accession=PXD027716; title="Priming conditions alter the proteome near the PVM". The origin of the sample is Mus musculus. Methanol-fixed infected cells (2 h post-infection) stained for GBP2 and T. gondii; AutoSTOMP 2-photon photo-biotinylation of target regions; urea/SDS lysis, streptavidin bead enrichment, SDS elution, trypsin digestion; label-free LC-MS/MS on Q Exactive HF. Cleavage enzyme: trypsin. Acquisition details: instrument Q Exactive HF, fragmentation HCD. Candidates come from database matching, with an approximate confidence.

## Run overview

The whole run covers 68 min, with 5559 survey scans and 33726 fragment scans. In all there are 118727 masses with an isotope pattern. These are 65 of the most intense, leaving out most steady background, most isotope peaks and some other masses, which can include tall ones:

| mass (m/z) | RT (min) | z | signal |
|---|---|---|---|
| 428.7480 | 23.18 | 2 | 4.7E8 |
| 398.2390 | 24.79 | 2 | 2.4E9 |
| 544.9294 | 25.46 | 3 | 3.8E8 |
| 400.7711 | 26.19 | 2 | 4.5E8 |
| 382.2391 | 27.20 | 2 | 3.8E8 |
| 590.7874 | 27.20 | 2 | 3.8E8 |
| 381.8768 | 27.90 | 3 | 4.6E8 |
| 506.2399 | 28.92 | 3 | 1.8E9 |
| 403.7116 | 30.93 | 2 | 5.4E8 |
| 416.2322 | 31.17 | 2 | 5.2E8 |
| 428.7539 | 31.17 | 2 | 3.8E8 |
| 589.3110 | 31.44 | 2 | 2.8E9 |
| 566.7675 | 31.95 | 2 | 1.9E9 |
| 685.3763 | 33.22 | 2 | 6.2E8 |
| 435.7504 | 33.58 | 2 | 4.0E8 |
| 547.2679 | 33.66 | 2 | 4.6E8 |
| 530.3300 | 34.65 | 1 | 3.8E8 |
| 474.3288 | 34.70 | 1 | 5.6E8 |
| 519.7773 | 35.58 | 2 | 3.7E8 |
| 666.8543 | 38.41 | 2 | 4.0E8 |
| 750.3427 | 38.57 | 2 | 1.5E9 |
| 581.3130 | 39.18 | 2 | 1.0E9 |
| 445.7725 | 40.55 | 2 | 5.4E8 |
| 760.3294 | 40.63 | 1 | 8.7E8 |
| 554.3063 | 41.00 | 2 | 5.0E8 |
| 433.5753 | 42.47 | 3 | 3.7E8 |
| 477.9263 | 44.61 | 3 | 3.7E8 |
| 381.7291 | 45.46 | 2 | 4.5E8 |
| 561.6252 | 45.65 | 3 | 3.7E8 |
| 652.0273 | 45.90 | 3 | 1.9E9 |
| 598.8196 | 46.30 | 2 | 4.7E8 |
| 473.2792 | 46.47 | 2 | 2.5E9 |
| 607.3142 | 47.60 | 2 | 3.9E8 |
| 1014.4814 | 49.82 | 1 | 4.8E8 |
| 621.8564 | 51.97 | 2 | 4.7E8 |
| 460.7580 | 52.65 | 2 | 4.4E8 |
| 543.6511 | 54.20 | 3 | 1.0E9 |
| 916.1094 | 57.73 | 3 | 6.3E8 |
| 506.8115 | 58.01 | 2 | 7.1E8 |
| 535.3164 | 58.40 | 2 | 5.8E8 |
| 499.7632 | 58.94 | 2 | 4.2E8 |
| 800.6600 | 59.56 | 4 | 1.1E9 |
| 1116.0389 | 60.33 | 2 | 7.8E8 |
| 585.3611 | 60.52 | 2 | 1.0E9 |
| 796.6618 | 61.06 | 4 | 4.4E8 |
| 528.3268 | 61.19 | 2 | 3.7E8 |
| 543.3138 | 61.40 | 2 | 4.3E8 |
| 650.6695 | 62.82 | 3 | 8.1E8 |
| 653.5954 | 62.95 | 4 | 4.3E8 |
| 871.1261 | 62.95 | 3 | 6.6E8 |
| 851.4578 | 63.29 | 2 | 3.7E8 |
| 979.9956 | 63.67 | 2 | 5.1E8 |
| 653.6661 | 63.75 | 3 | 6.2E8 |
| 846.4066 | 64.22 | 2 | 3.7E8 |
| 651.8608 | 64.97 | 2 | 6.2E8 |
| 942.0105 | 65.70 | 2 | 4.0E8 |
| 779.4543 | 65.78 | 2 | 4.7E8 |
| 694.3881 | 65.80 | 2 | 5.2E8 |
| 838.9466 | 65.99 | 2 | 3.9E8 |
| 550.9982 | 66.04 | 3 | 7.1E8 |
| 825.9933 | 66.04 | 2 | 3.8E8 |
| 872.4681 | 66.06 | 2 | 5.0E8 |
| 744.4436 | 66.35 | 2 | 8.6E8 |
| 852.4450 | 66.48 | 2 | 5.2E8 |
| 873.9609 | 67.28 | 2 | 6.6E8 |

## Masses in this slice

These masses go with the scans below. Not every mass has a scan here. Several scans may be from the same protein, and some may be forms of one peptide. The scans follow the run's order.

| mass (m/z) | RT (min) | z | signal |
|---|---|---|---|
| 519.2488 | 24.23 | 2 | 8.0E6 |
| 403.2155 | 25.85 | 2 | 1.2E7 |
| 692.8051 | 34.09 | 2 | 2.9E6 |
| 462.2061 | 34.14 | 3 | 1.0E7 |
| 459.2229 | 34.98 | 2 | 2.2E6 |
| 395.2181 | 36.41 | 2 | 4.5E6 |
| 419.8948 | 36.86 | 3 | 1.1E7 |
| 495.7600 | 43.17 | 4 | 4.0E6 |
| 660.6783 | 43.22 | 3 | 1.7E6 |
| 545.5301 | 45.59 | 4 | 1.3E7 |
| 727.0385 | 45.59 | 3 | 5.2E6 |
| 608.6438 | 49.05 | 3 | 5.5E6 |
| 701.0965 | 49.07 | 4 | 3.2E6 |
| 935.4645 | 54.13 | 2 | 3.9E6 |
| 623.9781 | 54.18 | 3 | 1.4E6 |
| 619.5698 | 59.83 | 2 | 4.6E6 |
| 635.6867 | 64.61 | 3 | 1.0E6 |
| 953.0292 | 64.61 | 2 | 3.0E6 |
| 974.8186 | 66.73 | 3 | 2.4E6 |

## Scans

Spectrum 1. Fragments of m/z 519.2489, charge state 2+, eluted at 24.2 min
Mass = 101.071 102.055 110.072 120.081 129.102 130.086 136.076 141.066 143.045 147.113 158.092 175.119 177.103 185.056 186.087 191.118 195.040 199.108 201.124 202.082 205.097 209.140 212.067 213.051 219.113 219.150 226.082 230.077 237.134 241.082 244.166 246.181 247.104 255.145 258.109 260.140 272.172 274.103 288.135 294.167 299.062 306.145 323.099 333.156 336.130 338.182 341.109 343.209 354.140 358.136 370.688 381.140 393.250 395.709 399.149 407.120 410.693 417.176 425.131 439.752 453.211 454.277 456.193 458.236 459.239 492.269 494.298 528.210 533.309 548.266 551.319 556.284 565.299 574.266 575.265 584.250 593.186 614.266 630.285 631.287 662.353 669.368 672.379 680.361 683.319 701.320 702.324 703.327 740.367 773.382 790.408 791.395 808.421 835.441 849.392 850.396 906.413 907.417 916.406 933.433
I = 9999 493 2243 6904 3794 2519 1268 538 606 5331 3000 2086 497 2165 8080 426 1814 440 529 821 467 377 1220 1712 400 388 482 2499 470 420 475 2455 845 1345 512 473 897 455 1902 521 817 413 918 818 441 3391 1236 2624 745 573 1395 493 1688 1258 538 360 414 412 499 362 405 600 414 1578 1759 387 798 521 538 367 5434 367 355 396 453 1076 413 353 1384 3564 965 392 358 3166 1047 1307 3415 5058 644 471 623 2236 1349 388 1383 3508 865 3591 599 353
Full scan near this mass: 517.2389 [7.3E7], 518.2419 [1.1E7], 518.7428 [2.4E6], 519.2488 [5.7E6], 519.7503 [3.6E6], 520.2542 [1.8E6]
Peak assignments: 101.071 = Q immonium, 102.055 = E immonium, 120.081 = F immonium, 129.102 = y1-H2O, 130.086 = y1-NH3, 147.113 = y1, 202.082 = a2, 212.067 = b2-H2O, 213.051 = b2-NH3, 230.077 = b2, 246.181 = y2, 288.135 = int(GTF-H2O), 306.145 = int(GTF), 341.109 = b3-NH3, 358.136 = b3, 393.250 = y3, 395.709 = y7-H2O++, 494.298 = y4, 533.309 = y5-H2O, 551.319 = y5, 662.353 = y6-H2O, 680.361 = y6, 790.408 = y7-H2O, 791.395 = y7-NH3, 808.421 = y7
Interpretation: DNQEGTFVK, probability 99%
Source protein: Bleomycin hydrolase (Blmh, Q8R016)

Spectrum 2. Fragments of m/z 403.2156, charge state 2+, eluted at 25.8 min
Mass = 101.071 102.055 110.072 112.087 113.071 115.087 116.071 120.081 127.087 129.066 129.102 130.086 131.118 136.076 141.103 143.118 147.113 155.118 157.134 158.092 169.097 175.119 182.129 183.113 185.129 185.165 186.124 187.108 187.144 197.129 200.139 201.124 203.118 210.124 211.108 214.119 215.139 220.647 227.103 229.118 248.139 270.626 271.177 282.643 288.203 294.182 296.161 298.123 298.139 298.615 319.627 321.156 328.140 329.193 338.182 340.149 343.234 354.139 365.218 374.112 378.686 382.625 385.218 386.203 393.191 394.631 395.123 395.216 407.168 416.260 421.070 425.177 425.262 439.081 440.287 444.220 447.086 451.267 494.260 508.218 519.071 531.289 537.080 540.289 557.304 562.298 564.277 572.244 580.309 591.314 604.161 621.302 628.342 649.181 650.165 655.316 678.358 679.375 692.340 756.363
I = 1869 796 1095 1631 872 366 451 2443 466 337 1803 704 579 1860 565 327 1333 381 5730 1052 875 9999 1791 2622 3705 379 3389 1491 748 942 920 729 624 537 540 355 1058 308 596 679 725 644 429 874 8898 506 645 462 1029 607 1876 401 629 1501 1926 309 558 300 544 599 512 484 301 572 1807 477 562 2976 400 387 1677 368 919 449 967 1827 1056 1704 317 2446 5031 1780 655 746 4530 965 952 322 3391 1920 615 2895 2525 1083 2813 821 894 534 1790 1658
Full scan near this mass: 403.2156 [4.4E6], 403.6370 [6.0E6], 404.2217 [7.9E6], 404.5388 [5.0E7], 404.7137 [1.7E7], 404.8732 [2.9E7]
Peak assignments: 112.087 = R-NH3 immonium, 157.134 = a2, 158.092 = y1-NH3, 175.119 = y1, 185.129 = b2, 329.193 = y3-CH4SO, 393.191 = y3, 444.220 = y4-CH4SO, 508.218 = y4, 557.304 = y5-CH4SO, 621.302 = y5, 628.342 = y6-CH4SO, 692.340 = y6
Interpretation: LALDAM[Oxidation]R, probability 98%
Source protein: Proto-oncogene vav (Vav1, P27870)

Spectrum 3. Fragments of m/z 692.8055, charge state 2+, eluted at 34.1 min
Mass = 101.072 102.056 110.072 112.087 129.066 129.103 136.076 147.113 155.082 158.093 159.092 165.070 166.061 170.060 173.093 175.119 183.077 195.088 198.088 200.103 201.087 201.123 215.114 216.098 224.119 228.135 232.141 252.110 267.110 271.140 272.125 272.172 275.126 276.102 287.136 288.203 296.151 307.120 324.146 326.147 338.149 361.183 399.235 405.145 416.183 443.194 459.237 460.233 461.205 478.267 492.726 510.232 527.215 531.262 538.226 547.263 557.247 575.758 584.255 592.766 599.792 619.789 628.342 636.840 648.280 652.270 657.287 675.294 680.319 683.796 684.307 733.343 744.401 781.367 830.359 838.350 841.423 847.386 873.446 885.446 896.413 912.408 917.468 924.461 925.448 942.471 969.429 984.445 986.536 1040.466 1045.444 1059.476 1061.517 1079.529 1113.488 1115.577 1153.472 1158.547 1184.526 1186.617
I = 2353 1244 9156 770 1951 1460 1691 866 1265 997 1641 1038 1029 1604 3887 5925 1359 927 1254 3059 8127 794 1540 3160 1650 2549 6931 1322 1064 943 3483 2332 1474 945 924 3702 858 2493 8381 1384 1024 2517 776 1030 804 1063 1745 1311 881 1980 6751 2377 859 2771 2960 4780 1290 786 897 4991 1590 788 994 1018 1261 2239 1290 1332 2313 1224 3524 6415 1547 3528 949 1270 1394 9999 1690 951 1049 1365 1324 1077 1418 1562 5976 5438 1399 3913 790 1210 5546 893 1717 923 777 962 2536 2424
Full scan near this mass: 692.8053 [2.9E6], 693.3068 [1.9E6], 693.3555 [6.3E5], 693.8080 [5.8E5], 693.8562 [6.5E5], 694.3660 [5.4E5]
Peak assignments: 102.056 = E immonium, 110.072 = H immonium, 112.087 = R-NH3 immonium, 158.093 = y1-NH3, 159.092 = W immonium, 173.093 = a2, 175.119 = y1, 183.077 = b2-H2O, 201.087 = b2, 215.114 = y2-NH3, 232.141 = y2, 252.110 = int(HN), 267.110 = int(EH), 272.125 = b3, 338.149 = int(AEH), 361.183 = y3, 492.726 = y7++, 510.232 = a5, 538.226 = b5, 547.263 = y4, 557.247 = y8++, 584.255 = y9-NH3++, 592.766 = y9++, 648.280 = y10-H2O++, 652.270 = b6, 657.287 = y10++, 683.796 = p-H2O++, 733.343 = y5, 830.359 = y6-NH3, 838.350 = b7, 847.386 = y6, 984.445 = y7, 1113.488 = y8, 1153.472 = b9, 1184.526 = y9
Interpretation: AEAEHNWWEGR, probability 99%
Source protein: Proto-oncogene vav (Vav1, P27870)
Apparently also in the isolation window: AQAELEAQELQR (2+, m/z 693.35): 200.103 = b2, 271.140 = b3, 744.401 = y6, 873.446 = y7, 1115.577 = y9

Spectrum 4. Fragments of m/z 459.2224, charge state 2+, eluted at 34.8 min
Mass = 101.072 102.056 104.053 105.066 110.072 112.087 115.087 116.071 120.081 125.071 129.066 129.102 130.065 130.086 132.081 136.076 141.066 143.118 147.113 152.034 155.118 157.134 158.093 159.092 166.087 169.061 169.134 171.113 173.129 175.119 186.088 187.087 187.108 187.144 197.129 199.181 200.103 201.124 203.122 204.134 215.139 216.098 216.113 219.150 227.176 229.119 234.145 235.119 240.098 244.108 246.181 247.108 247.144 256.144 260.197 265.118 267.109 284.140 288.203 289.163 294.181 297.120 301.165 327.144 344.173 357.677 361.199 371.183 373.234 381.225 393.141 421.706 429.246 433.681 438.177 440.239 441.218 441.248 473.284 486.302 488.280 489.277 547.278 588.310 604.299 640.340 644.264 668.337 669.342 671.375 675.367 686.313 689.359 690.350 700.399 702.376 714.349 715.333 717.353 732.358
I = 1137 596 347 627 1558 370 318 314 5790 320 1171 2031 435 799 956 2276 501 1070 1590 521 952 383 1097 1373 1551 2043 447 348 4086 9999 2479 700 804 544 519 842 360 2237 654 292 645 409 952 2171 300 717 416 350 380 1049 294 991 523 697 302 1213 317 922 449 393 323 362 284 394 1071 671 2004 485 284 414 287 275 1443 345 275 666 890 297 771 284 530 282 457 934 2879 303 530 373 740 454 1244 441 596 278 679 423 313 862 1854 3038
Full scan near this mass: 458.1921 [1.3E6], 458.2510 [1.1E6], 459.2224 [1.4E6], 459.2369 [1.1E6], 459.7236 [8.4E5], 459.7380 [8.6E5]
Peak assignments: 101.072 = Q immonium, 112.087 = R-NH3 immonium, 158.093 = a2, 159.092 = W immonium, 169.061 = b2-NH3, 175.119 = y1, 186.088 = b2, 297.120 = b3-NH3, 344.173 = y2-NH3, 361.199 = y2, 547.278 = y3, 604.299 = y4, 715.333 = y5-NH3, 732.358 = y5
Interpretation: GQQGWWR, probability 98%
Source protein: Proto-oncogene vav (Vav1, P27870)

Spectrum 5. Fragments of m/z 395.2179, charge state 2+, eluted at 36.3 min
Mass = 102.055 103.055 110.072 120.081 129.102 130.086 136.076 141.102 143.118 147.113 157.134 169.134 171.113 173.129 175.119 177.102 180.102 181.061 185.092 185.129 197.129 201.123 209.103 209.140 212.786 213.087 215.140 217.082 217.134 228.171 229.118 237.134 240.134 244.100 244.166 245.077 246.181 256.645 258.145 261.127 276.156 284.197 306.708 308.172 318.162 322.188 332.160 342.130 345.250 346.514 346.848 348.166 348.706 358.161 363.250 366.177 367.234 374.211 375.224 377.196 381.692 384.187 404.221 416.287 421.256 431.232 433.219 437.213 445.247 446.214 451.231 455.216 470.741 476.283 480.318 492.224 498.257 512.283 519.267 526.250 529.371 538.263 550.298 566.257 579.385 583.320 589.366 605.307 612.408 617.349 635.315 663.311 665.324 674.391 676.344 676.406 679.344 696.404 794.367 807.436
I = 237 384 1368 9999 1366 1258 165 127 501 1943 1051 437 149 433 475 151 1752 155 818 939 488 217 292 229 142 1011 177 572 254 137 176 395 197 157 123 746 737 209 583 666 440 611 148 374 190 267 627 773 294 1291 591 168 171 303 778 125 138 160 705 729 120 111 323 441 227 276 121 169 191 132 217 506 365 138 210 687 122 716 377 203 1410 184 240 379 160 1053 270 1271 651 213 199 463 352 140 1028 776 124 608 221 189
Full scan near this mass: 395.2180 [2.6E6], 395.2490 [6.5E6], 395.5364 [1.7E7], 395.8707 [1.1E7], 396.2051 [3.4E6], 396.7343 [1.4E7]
Against scan 2, the neutral mass is about 16.00 Da lighter. The peaks in common include that scan's b2 and y1. Moved by the same mass: that scan's y3 to 377.196, y4 to 492.224, y5 to 605.307, y6 to 676.344.
Peak assignments: 157.134 = a2, 175.119 = y1, 185.129 = b2, 377.196 = y3, 492.224 = y4, 605.307 = y5, 676.344 = y6
Interpretation: LALDAMR, probability 90%
Source protein: Proto-oncogene vav (Vav1, P27870)
Apparently also in the isolation window: LM[Oxidation]LAVVK (2+, m/z 395.25): 147.113 = y1, 246.181 = y2, 261.127 = b2, 345.250 = y3, 374.211 = b3, 416.287 = y4, 445.247 = b4, 529.371 = y5, 676.406 = y6

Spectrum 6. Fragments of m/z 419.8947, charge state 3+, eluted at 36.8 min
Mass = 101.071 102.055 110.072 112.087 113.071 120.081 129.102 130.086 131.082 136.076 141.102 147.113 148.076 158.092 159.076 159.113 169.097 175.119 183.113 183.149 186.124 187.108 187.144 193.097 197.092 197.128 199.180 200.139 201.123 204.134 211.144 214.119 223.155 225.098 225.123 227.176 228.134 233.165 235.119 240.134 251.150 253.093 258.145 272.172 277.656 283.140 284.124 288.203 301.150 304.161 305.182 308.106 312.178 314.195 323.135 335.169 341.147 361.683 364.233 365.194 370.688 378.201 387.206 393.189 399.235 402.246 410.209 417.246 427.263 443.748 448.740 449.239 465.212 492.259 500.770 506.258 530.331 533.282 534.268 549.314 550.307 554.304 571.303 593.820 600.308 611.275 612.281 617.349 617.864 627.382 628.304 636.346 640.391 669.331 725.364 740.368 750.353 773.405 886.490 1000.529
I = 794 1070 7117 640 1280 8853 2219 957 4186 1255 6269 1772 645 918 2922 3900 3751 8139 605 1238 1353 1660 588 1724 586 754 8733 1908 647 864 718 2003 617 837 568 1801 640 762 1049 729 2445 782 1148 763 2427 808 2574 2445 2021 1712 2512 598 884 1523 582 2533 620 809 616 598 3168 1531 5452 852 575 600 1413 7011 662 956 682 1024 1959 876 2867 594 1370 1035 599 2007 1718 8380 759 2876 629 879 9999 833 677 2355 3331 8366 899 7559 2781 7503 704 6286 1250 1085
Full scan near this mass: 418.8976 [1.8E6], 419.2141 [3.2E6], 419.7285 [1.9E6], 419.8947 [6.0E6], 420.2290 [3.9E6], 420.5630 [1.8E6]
Peak assignments: 101.071 = Q immonium, 110.072 = H immonium, 112.087 = R-NH3 immonium, 120.081 = F immonium, 131.082 = a2, 158.092 = y1-NH3, 159.076 = b2, 175.119 = y1, 240.134 = b3-H2O, 258.145 = b3, 283.140 = int(SVN-H2O), 301.150 = int(SVN), 365.194 = int(NLH), 378.201 = y6-H2O++, 387.206 = y6++, 402.246 = y3, 443.748 = y7++, 492.259 = y8-NH3++, 500.770 = y8++, 533.282 = b10-H2O++, 549.314 = y4, 550.307 = y9++, 593.820 = y10++, 636.346 = y5, 773.405 = y6, 886.490 = y7, 1000.529 = y8
Interpretation: ASVNLHSFQVR, probability 99%
Source protein: Proto-oncogene vav (Vav1, P27870)
Apparently also in the isolation window: LDRENPLELR (3+, m/z 418.90): 288.203 = y2, 417.246 = y3, 530.331 = y4, 627.382 = y5, 628.304 = b5

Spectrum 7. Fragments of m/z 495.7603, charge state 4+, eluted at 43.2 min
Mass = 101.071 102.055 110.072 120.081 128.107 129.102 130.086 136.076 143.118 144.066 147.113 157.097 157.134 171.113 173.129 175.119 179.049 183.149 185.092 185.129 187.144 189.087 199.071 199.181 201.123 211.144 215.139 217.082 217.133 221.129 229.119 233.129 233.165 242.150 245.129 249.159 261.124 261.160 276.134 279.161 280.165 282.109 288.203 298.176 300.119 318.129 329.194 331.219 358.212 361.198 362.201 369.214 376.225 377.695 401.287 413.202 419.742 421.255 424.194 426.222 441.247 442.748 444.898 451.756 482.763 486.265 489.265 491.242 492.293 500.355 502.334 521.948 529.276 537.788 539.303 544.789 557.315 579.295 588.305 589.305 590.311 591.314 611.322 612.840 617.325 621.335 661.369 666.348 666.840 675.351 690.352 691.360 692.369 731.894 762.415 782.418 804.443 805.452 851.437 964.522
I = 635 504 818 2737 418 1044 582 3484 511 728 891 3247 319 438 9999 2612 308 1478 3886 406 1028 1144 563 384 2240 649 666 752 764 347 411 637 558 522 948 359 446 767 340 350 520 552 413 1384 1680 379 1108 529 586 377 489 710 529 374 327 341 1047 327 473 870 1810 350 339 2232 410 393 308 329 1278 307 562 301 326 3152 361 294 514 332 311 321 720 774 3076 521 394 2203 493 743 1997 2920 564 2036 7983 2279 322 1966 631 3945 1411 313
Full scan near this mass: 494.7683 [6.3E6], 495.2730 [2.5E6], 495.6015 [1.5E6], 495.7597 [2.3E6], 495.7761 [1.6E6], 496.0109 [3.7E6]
Peak assignments: 101.071 = Q immonium, 102.055 = E immonium, 120.081 = F immonium, 136.076 = Y immonium, 173.129 = a2, 175.119 = y1, 201.123 = b2, 279.161 = y4++, 300.119 = int(DTT-H2O), 318.129 = int(DTT), 331.219 = y2, 489.265 = y7++, 521.948 = y12+++, 529.276 = y8-NH3++, 537.788 = y8++, 539.303 = y4-H2O, 557.315 = y4, 611.322 = y9++, 666.348 = y10-H2O++, 666.840 = y10-NH3++, 675.351 = y10++, 731.894 = y11++, 782.418 = y12++
Interpretation: SLDTTLQFPYKEPERR, probability 99%
Source protein: Proto-oncogene vav (Vav1, P27870)

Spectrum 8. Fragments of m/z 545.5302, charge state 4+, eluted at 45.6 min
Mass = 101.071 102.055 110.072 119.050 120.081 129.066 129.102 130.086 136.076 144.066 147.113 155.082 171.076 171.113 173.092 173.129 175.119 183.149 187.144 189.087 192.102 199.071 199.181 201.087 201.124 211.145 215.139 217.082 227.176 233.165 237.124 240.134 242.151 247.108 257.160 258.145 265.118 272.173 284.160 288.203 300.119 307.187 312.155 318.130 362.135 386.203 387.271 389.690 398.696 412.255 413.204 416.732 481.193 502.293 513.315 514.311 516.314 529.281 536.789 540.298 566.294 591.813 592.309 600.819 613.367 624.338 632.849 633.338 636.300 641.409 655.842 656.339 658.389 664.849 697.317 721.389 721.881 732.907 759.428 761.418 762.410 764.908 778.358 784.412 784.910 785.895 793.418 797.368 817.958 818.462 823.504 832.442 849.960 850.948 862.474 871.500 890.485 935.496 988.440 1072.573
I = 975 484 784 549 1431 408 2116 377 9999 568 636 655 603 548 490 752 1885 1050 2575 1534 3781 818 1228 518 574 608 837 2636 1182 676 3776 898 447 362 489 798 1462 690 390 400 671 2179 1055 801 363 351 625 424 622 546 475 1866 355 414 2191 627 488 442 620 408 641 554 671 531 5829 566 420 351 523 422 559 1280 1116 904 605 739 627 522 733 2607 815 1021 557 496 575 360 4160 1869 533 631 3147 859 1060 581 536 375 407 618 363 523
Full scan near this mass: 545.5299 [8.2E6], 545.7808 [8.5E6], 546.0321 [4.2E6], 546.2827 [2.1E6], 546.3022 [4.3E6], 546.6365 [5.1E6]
Peak assignments: 101.071 = Q immonium, 110.072 = H immonium, 120.081 = F immonium, 136.076 = Y immonium, 175.119 = y1, 237.124 = a2, 240.134 = int(LGS-H2O), 247.108 = b2-H2O, 257.160 = y4++, 258.145 = int(LGS), 265.118 = b2, 300.119 = int(TDT-H2O), 318.130 = int(TDT), 362.135 = b3-H2O, 386.203 = int(GSIQ), 481.193 = b4, 513.315 = y4, 529.281 = y13+++, 536.789 = y8++, 592.309 = y9-NH3++, 600.819 = y9++, 632.849 = y10-CH4SO++, 641.409 = y5, 656.339 = y10-NH3++, 664.849 = y10++, 721.389 = y11++, 732.907 = y12-CH4SO++, 761.418 = y13-CH4SO++, 764.908 = y12++, 784.412 = y13-H2O++, 784.910 = y13-NH3++, 793.418 = y13++, 817.958 = y14-CH4SO++, 818.462 = y14-CH4SO++ 13C, 849.960 = y14++, 1072.573 = y8
Interpretation: YTDTLGSIQQHFM[Oxidation]KPLQR, probability 99%
Source protein: Proto-oncogene vav (Vav1, P27870)

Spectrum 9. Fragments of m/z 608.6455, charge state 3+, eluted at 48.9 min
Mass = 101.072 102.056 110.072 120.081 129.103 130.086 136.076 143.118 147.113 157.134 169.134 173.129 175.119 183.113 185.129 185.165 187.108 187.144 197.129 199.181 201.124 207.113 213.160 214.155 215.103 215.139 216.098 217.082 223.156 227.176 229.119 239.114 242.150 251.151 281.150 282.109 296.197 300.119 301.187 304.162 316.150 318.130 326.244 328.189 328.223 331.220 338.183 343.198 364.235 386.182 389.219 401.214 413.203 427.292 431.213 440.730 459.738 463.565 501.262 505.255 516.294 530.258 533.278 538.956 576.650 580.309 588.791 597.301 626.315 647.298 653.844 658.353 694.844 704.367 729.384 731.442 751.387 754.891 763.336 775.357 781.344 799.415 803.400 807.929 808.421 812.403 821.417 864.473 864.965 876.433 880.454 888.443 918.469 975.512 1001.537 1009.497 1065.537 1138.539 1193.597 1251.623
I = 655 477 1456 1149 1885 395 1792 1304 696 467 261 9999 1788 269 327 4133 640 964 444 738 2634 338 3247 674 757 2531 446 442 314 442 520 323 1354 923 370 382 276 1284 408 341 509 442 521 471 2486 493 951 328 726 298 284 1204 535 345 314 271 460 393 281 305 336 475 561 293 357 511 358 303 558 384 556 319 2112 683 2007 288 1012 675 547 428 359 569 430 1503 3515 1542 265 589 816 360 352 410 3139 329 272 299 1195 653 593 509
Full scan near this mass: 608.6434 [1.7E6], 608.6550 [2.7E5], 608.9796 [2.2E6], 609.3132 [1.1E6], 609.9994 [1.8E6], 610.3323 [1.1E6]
Relative to scan 7, the neutral mass is about 156.10 Da lighter. The peaks in common include scan 7's b2 and y1. Shifted by that mass, divided by the ion's charge: that scan's y4 to 401.214 (y3 here), y8++ to 459.738 (y7++ here), y9++ to 533.278 (y8++ here), y10++ to 597.301 (y9++ here), y11++ to 653.844 (y10++ here).
Peak assignments: 101.072 = Q immonium, 102.056 = E immonium, 120.081 = F immonium, 136.076 = Y immonium, 173.129 = a2, 175.119 = y1, 183.113 = b2-H2O, 201.124 = b2, 300.119 = int(DTT-H2O), 304.162 = y2, 316.150 = b3, 318.130 = int(DTT), 343.198 = int(TLQ), 389.219 = int(LQF), 401.214 = y3, 431.213 = int(LDTT), 459.738 = y7++, 530.258 = y4, 533.278 = y8++, 588.791 = y9-NH3++, 597.301 = y9++, 653.844 = y10++, 658.353 = y5, 704.367 = y11++, 754.891 = y12++, 803.400 = y6-H2O, 812.403 = y13++, 821.417 = y6, 888.443 = b8-H2O, 918.469 = y7, 1065.537 = y8, 1193.597 = y9
Interpretation: SLDTTLQFPYKEPER, probability 99%
Source protein: Proto-oncogene vav (Vav1, P27870)

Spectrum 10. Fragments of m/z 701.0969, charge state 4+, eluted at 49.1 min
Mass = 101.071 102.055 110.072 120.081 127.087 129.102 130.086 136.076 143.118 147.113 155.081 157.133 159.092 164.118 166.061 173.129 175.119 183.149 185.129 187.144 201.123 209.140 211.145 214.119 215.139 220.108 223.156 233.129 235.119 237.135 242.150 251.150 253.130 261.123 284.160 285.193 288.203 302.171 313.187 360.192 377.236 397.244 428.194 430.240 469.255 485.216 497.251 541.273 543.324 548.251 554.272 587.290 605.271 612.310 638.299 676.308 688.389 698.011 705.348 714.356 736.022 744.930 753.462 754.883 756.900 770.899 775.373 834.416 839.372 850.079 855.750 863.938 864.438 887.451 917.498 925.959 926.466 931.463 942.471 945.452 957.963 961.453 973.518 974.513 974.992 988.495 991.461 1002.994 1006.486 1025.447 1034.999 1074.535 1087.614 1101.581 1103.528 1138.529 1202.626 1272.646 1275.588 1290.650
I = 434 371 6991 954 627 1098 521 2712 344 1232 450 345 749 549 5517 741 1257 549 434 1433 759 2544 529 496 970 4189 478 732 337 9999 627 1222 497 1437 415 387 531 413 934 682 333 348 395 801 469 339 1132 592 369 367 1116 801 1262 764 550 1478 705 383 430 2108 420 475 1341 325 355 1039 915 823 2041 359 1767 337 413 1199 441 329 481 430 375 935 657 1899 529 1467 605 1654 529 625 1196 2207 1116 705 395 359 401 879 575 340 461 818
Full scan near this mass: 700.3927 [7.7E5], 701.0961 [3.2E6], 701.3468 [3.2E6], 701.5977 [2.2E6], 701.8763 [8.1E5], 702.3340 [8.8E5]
Peak assignments: 101.071 = Q immonium, 102.055 = E immonium, 110.072 = H immonium, 127.087 = int(GP-CO), 136.076 = Y immonium, 155.081 = int(GP), 159.092 = W immonium, 173.129 = int(LS-CO), 175.119 = y1, 201.123 = int(LS), 209.140 = a2, 223.156 = int(HL-CO), 233.129 = int(PY-CO), 235.119 = int(HP), 237.135 = b2, 251.150 = int(HL), 261.123 = int(PY), 360.192 = int(PYV), 469.255 = a4, 497.251 = b4, 541.273 = y5-CH4SO, 548.251 = y4, 554.272 = int(PYVHG), 605.271 = y5, 612.310 = y6-CH4SO, 638.299 = y10++, 676.308 = y6, 705.348 = b13-H2O++, 714.356 = b13++, 736.022 = y19+++, 754.883 = b14-H2O++, 775.373 = y7-CH4SO, 839.372 = y7, 855.750 = y22+++, 887.451 = b8, 925.959 = y16-CH4SO++, 926.466 = y16-CH4SO++ 13C, 957.963 = y16++, 961.453 = y8-CH4SO, 1002.994 = y18-CH4SO++, 1006.486 = y17++, 1025.447 = y8, 1034.999 = y18++, 1074.535 = y9-CH4SO, 1103.528 = y19++, 1138.529 = y9, 1275.588 = y10
Interpretation: VHPYVHGPPQDLSVHLWYAGPM[Oxidation]ER, probability 99%
Source protein: Proto-oncogene vav (Vav1, P27870)

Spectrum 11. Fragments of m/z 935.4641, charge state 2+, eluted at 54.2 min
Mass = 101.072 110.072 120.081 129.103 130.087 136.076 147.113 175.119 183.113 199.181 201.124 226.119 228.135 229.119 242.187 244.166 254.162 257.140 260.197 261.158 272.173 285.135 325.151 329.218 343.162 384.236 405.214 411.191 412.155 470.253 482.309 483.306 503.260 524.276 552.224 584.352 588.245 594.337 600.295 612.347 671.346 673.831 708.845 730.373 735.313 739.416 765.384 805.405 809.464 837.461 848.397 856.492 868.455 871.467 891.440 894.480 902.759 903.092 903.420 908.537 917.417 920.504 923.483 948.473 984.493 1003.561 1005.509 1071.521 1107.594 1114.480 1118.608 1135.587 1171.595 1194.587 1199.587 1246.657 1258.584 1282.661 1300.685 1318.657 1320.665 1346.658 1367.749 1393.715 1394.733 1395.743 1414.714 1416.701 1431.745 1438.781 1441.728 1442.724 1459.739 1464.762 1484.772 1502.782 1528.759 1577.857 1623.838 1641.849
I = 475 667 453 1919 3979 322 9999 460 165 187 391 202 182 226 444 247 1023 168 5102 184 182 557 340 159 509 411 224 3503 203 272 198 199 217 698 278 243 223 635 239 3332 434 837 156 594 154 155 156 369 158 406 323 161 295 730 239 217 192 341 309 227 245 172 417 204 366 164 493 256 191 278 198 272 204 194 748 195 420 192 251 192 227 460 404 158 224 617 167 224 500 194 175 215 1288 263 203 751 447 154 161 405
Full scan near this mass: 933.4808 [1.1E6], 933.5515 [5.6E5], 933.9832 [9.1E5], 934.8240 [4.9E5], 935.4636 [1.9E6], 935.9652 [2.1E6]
Peak assignments: 101.072 = Q immonium, 120.081 = F immonium, 129.103 = y1-H2O, 130.087 = y1-NH3, 147.113 = y1, 201.124 = a2, 226.119 = int(PQ), 228.135 = int(NL), 229.119 = b2, 242.187 = y2-H2O, 254.162 = int(RP), 260.197 = y2, 325.151 = b3-H2O, 343.162 = b3, 384.236 = int(NLR), 411.191 = y3, 412.155 = int(FLC[Trioxidation]), 483.306 = int(VNLR), 524.276 = y4, 584.352 = a5, 588.245 = int(PQM[Oxidation]SQ), 594.337 = b5-H2O, 600.295 = b10++, 612.347 = b5, 671.346 = y5, 673.831 = b11++, 730.373 = b12++, 735.313 = int(PQM[Oxidation]SQF), 809.464 = a7, 837.461 = b7, 984.493 = b8, 1071.521 = b9, 1135.587 = b10-CH4SO, 1171.595 = a10, 1194.587 = y10-CH4SO, 1199.587 = b10, 1258.584 = y10, 1282.661 = b11-CH4SO, 1318.657 = a11, 1346.658 = b11, 1395.743 = b12-CH4SO, 1431.745 = a12, 1441.728 = b12-H2O, 1442.724 = b12-NH3, 1459.739 = b12
Interpretation: EVNLRPQM[Oxidation]SQFLC[Trioxidation]LK, probability 90%
Source protein: Proto-oncogene vav (Vav1, P27870)

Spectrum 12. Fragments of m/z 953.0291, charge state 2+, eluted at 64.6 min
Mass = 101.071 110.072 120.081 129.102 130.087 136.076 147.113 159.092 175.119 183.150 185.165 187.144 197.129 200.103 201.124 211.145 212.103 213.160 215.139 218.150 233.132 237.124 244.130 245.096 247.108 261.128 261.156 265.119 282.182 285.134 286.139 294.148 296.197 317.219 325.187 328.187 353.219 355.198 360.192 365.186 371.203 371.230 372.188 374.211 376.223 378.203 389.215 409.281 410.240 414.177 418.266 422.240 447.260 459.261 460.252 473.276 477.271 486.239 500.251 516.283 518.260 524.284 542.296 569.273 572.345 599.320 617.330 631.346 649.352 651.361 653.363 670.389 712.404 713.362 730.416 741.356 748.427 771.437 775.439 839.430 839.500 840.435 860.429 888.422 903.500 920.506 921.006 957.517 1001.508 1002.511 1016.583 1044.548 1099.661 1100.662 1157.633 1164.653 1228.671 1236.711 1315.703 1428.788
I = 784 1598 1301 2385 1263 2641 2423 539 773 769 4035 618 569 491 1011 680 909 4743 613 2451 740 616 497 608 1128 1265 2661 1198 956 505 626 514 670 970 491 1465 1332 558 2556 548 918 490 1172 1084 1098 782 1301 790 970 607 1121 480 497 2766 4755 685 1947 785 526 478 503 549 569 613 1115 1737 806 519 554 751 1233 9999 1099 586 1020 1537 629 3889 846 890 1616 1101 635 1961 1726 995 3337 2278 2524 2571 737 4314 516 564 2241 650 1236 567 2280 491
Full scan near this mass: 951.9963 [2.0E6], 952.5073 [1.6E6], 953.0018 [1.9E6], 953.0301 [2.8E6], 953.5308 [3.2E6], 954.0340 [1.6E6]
Peak assignments: 101.071 = Q immonium, 129.102 = y1-H2O, 130.087 = y1-NH3, 136.076 = Y immonium, 147.113 = y1, 159.092 = W immonium, 183.150 = int(PI-CO), 185.165 = a2, 187.144 = int(TL-CO), 197.129 = int(TL-H2O), 200.103 = int(AQ), 201.124 = int(LS), 211.145 = int(PI), 213.160 = b2, 215.139 = int(TL), 237.124 = int(YT-CO), 244.130 = y2-NH3, 247.108 = int(YT-H2O), 261.156 = y2, 265.119 = int(YT), 282.182 = int(PIA), 360.192 = int(IYT-H2O), 371.203 = y3-H2O, 372.188 = y3-NH3, 376.223 = b3, 378.203 = int(IYT), 389.215 = y3, 410.240 = int(PIAQ), 459.261 = b4-H2O, 460.252 = y4, 477.271 = b4, 524.284 = int(PIAQN), 572.345 = b5-H2O, 649.352 = y12-H2O++, 653.363 = y6-NH3, 670.389 = y6, 730.416 = b7-H2O, 748.427 = b7, 771.437 = y7, 903.500 = y16++, 957.517 = y8, 1044.548 = y9, 1157.633 = y10, 1228.671 = y11, 1315.703 = y12, 1428.788 = y13
Interpretation: VIYTLSALSWTPIAQNK, probability 99%
Source protein: Proto-oncogene vav (Vav1, P27870)
Apparently also in the isolation window: VLDFEHFLPM[Oxidation]LQTVAK (2+, m/z 952.50): 218.150 = y2, 317.219 = y3, 328.187 = b3, 418.266 = y4, 741.356 = b6, 888.422 = b7, 1001.508 = b8, 1016.583 = y9

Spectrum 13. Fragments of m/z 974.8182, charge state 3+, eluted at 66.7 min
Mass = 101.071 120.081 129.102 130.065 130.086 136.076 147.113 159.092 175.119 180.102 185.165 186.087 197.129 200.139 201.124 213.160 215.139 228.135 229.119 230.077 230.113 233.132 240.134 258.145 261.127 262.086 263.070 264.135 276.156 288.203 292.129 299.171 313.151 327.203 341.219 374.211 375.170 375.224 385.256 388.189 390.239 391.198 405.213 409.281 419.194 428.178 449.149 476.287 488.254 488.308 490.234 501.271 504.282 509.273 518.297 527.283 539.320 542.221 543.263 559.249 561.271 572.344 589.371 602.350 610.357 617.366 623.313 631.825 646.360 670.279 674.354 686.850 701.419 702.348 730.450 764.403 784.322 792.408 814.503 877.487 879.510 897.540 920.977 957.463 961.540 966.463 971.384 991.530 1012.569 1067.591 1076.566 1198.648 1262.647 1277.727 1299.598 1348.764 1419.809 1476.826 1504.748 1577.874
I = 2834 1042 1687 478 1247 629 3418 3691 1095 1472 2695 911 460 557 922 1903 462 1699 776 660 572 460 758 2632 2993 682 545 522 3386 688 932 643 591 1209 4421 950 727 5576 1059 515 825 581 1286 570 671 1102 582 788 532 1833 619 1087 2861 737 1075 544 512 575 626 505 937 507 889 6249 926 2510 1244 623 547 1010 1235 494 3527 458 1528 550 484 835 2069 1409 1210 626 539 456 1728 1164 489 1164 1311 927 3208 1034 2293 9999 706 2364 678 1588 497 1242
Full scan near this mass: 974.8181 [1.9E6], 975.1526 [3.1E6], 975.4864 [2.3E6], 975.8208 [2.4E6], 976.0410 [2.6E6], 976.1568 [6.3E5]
Peak assignments: 101.071 = Q immonium, 129.102 = y1-H2O, 130.086 = y1-NH3, 136.076 = Y immonium, 147.113 = y1, 159.092 = W immonium, 185.165 = a2, 186.087 = int(GQ), 200.139 = int(VQ-CO), 201.124 = int(VE-CO), 213.160 = b2, 228.135 = int(VQ), 229.119 = int(VE), 230.077 = int(ND), 233.132 = int(LM[Oxidation]-CO), 258.145 = y2-H2O, 261.127 = int(LM[Oxidation]), 262.086 = int(M[Oxidation]N), 263.070 = int(DM[Oxidation]), 264.135 = int(QY-CO), 276.156 = y2, 292.129 = int(QY), 313.151 = int(NPT), 327.203 = int(LVN), 341.219 = b3, 374.211 = int(LLM[Oxidation]), 375.170 = int(LM[Oxidation]N), 375.224 = y3, 390.239 = int(YLL), 391.198 = int(VQY), 405.213 = int(QYL), 428.178 = int(PTND), 449.149 = int(WDM[Oxidation]), 476.287 = a4, 488.254 = int(LLM[Oxidation]N), 488.308 = y4, 504.282 = b4, 518.297 = int(QYLL), 542.221 = int(PTNDGG), 589.371 = a5, 602.350 = y5, 617.366 = b5, 623.313 = y10-NH3++, 631.825 = y10++, 686.850 = y11-H2O++, 701.419 = y6, 730.450 = b6, 814.503 = y7, 877.487 = b7, 897.540 = y8-CH4SO, 957.463 = y17-H2O++, 961.540 = y8, 966.463 = y17++, 991.530 = b8, 1012.569 = y9-CH4SO, 1076.566 = y9, 1198.648 = y10-CH4SO, 1262.647 = y10, 1504.748 = y13
Interpretation: LVQYLLM[Oxidation]NPTNDGGQWDM[Oxidation]LVNIVEK, probability 99%
Source protein: Bleomycin hydrolase (Blmh, Q8R016)

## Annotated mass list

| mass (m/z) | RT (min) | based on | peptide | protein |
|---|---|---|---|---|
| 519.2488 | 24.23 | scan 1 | DNQEGTFVK | Blmh |
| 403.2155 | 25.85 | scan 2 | LALDAM[Oxidation]R | Vav1 |
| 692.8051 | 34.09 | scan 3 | AEAEHNWWEGR | Vav1 |
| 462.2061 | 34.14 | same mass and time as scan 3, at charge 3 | AEAEHNWWEGR | Vav1 |
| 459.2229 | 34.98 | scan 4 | GQQGWWR | Vav1 |
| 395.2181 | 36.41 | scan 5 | LALDAMR | Vav1 |
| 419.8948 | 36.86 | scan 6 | ASVNLHSFQVR | Vav1 |
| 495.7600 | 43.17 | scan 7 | SLDTTLQFPYKEPERR | Vav1 |
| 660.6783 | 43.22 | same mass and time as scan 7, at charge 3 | SLDTTLQFPYKEPERR | Vav1 |
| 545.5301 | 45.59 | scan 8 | YTDTLGSIQQHFM[Oxidation]KPLQR | Vav1 |
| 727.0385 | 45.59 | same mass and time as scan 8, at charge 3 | YTDTLGSIQQHFM[Oxidation]KPLQR | Vav1 |
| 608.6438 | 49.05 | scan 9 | SLDTTLQFPYKEPER | Vav1 |
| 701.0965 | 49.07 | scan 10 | VHPYVHGPPQDLSVHLWYAGPM[Oxidation]ER | Vav1 |
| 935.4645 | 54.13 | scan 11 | EVNLRPQM[Oxidation]SQFLC[Trioxidation]LK | Vav1 |
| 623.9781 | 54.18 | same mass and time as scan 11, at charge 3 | EVNLRPQM[Oxidation]SQFLC[Trioxidation]LK | Vav1 |
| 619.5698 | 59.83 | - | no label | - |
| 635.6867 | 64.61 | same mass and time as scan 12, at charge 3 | VIYTLSALSWTPIAQNK | Vav1 |
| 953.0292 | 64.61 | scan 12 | VIYTLSALSWTPIAQNK | Vav1 |
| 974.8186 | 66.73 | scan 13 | LVQYLLM[Oxidation]NPTNDGGQWDM[Oxidation]LVNIVEK | Blmh |

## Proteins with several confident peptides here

- Scans 1 and 13: 2 peptides of Bleomycin hydrolase (Blmh, Q8R016). These scans cover residues 132-156 and 383-391 of its 455 residues.
- Scans 2, 3, 4, 5, 6, 7, 8, 9, 10, 11 and 12: 10 peptides of Proto-oncogene vav (Vav1, P27870). These scans cover residues 59-73, 108-124, 209-226, 358-364, 445-455, 630-640, 655-678, 756-771 and 816-822 of its 845 residues.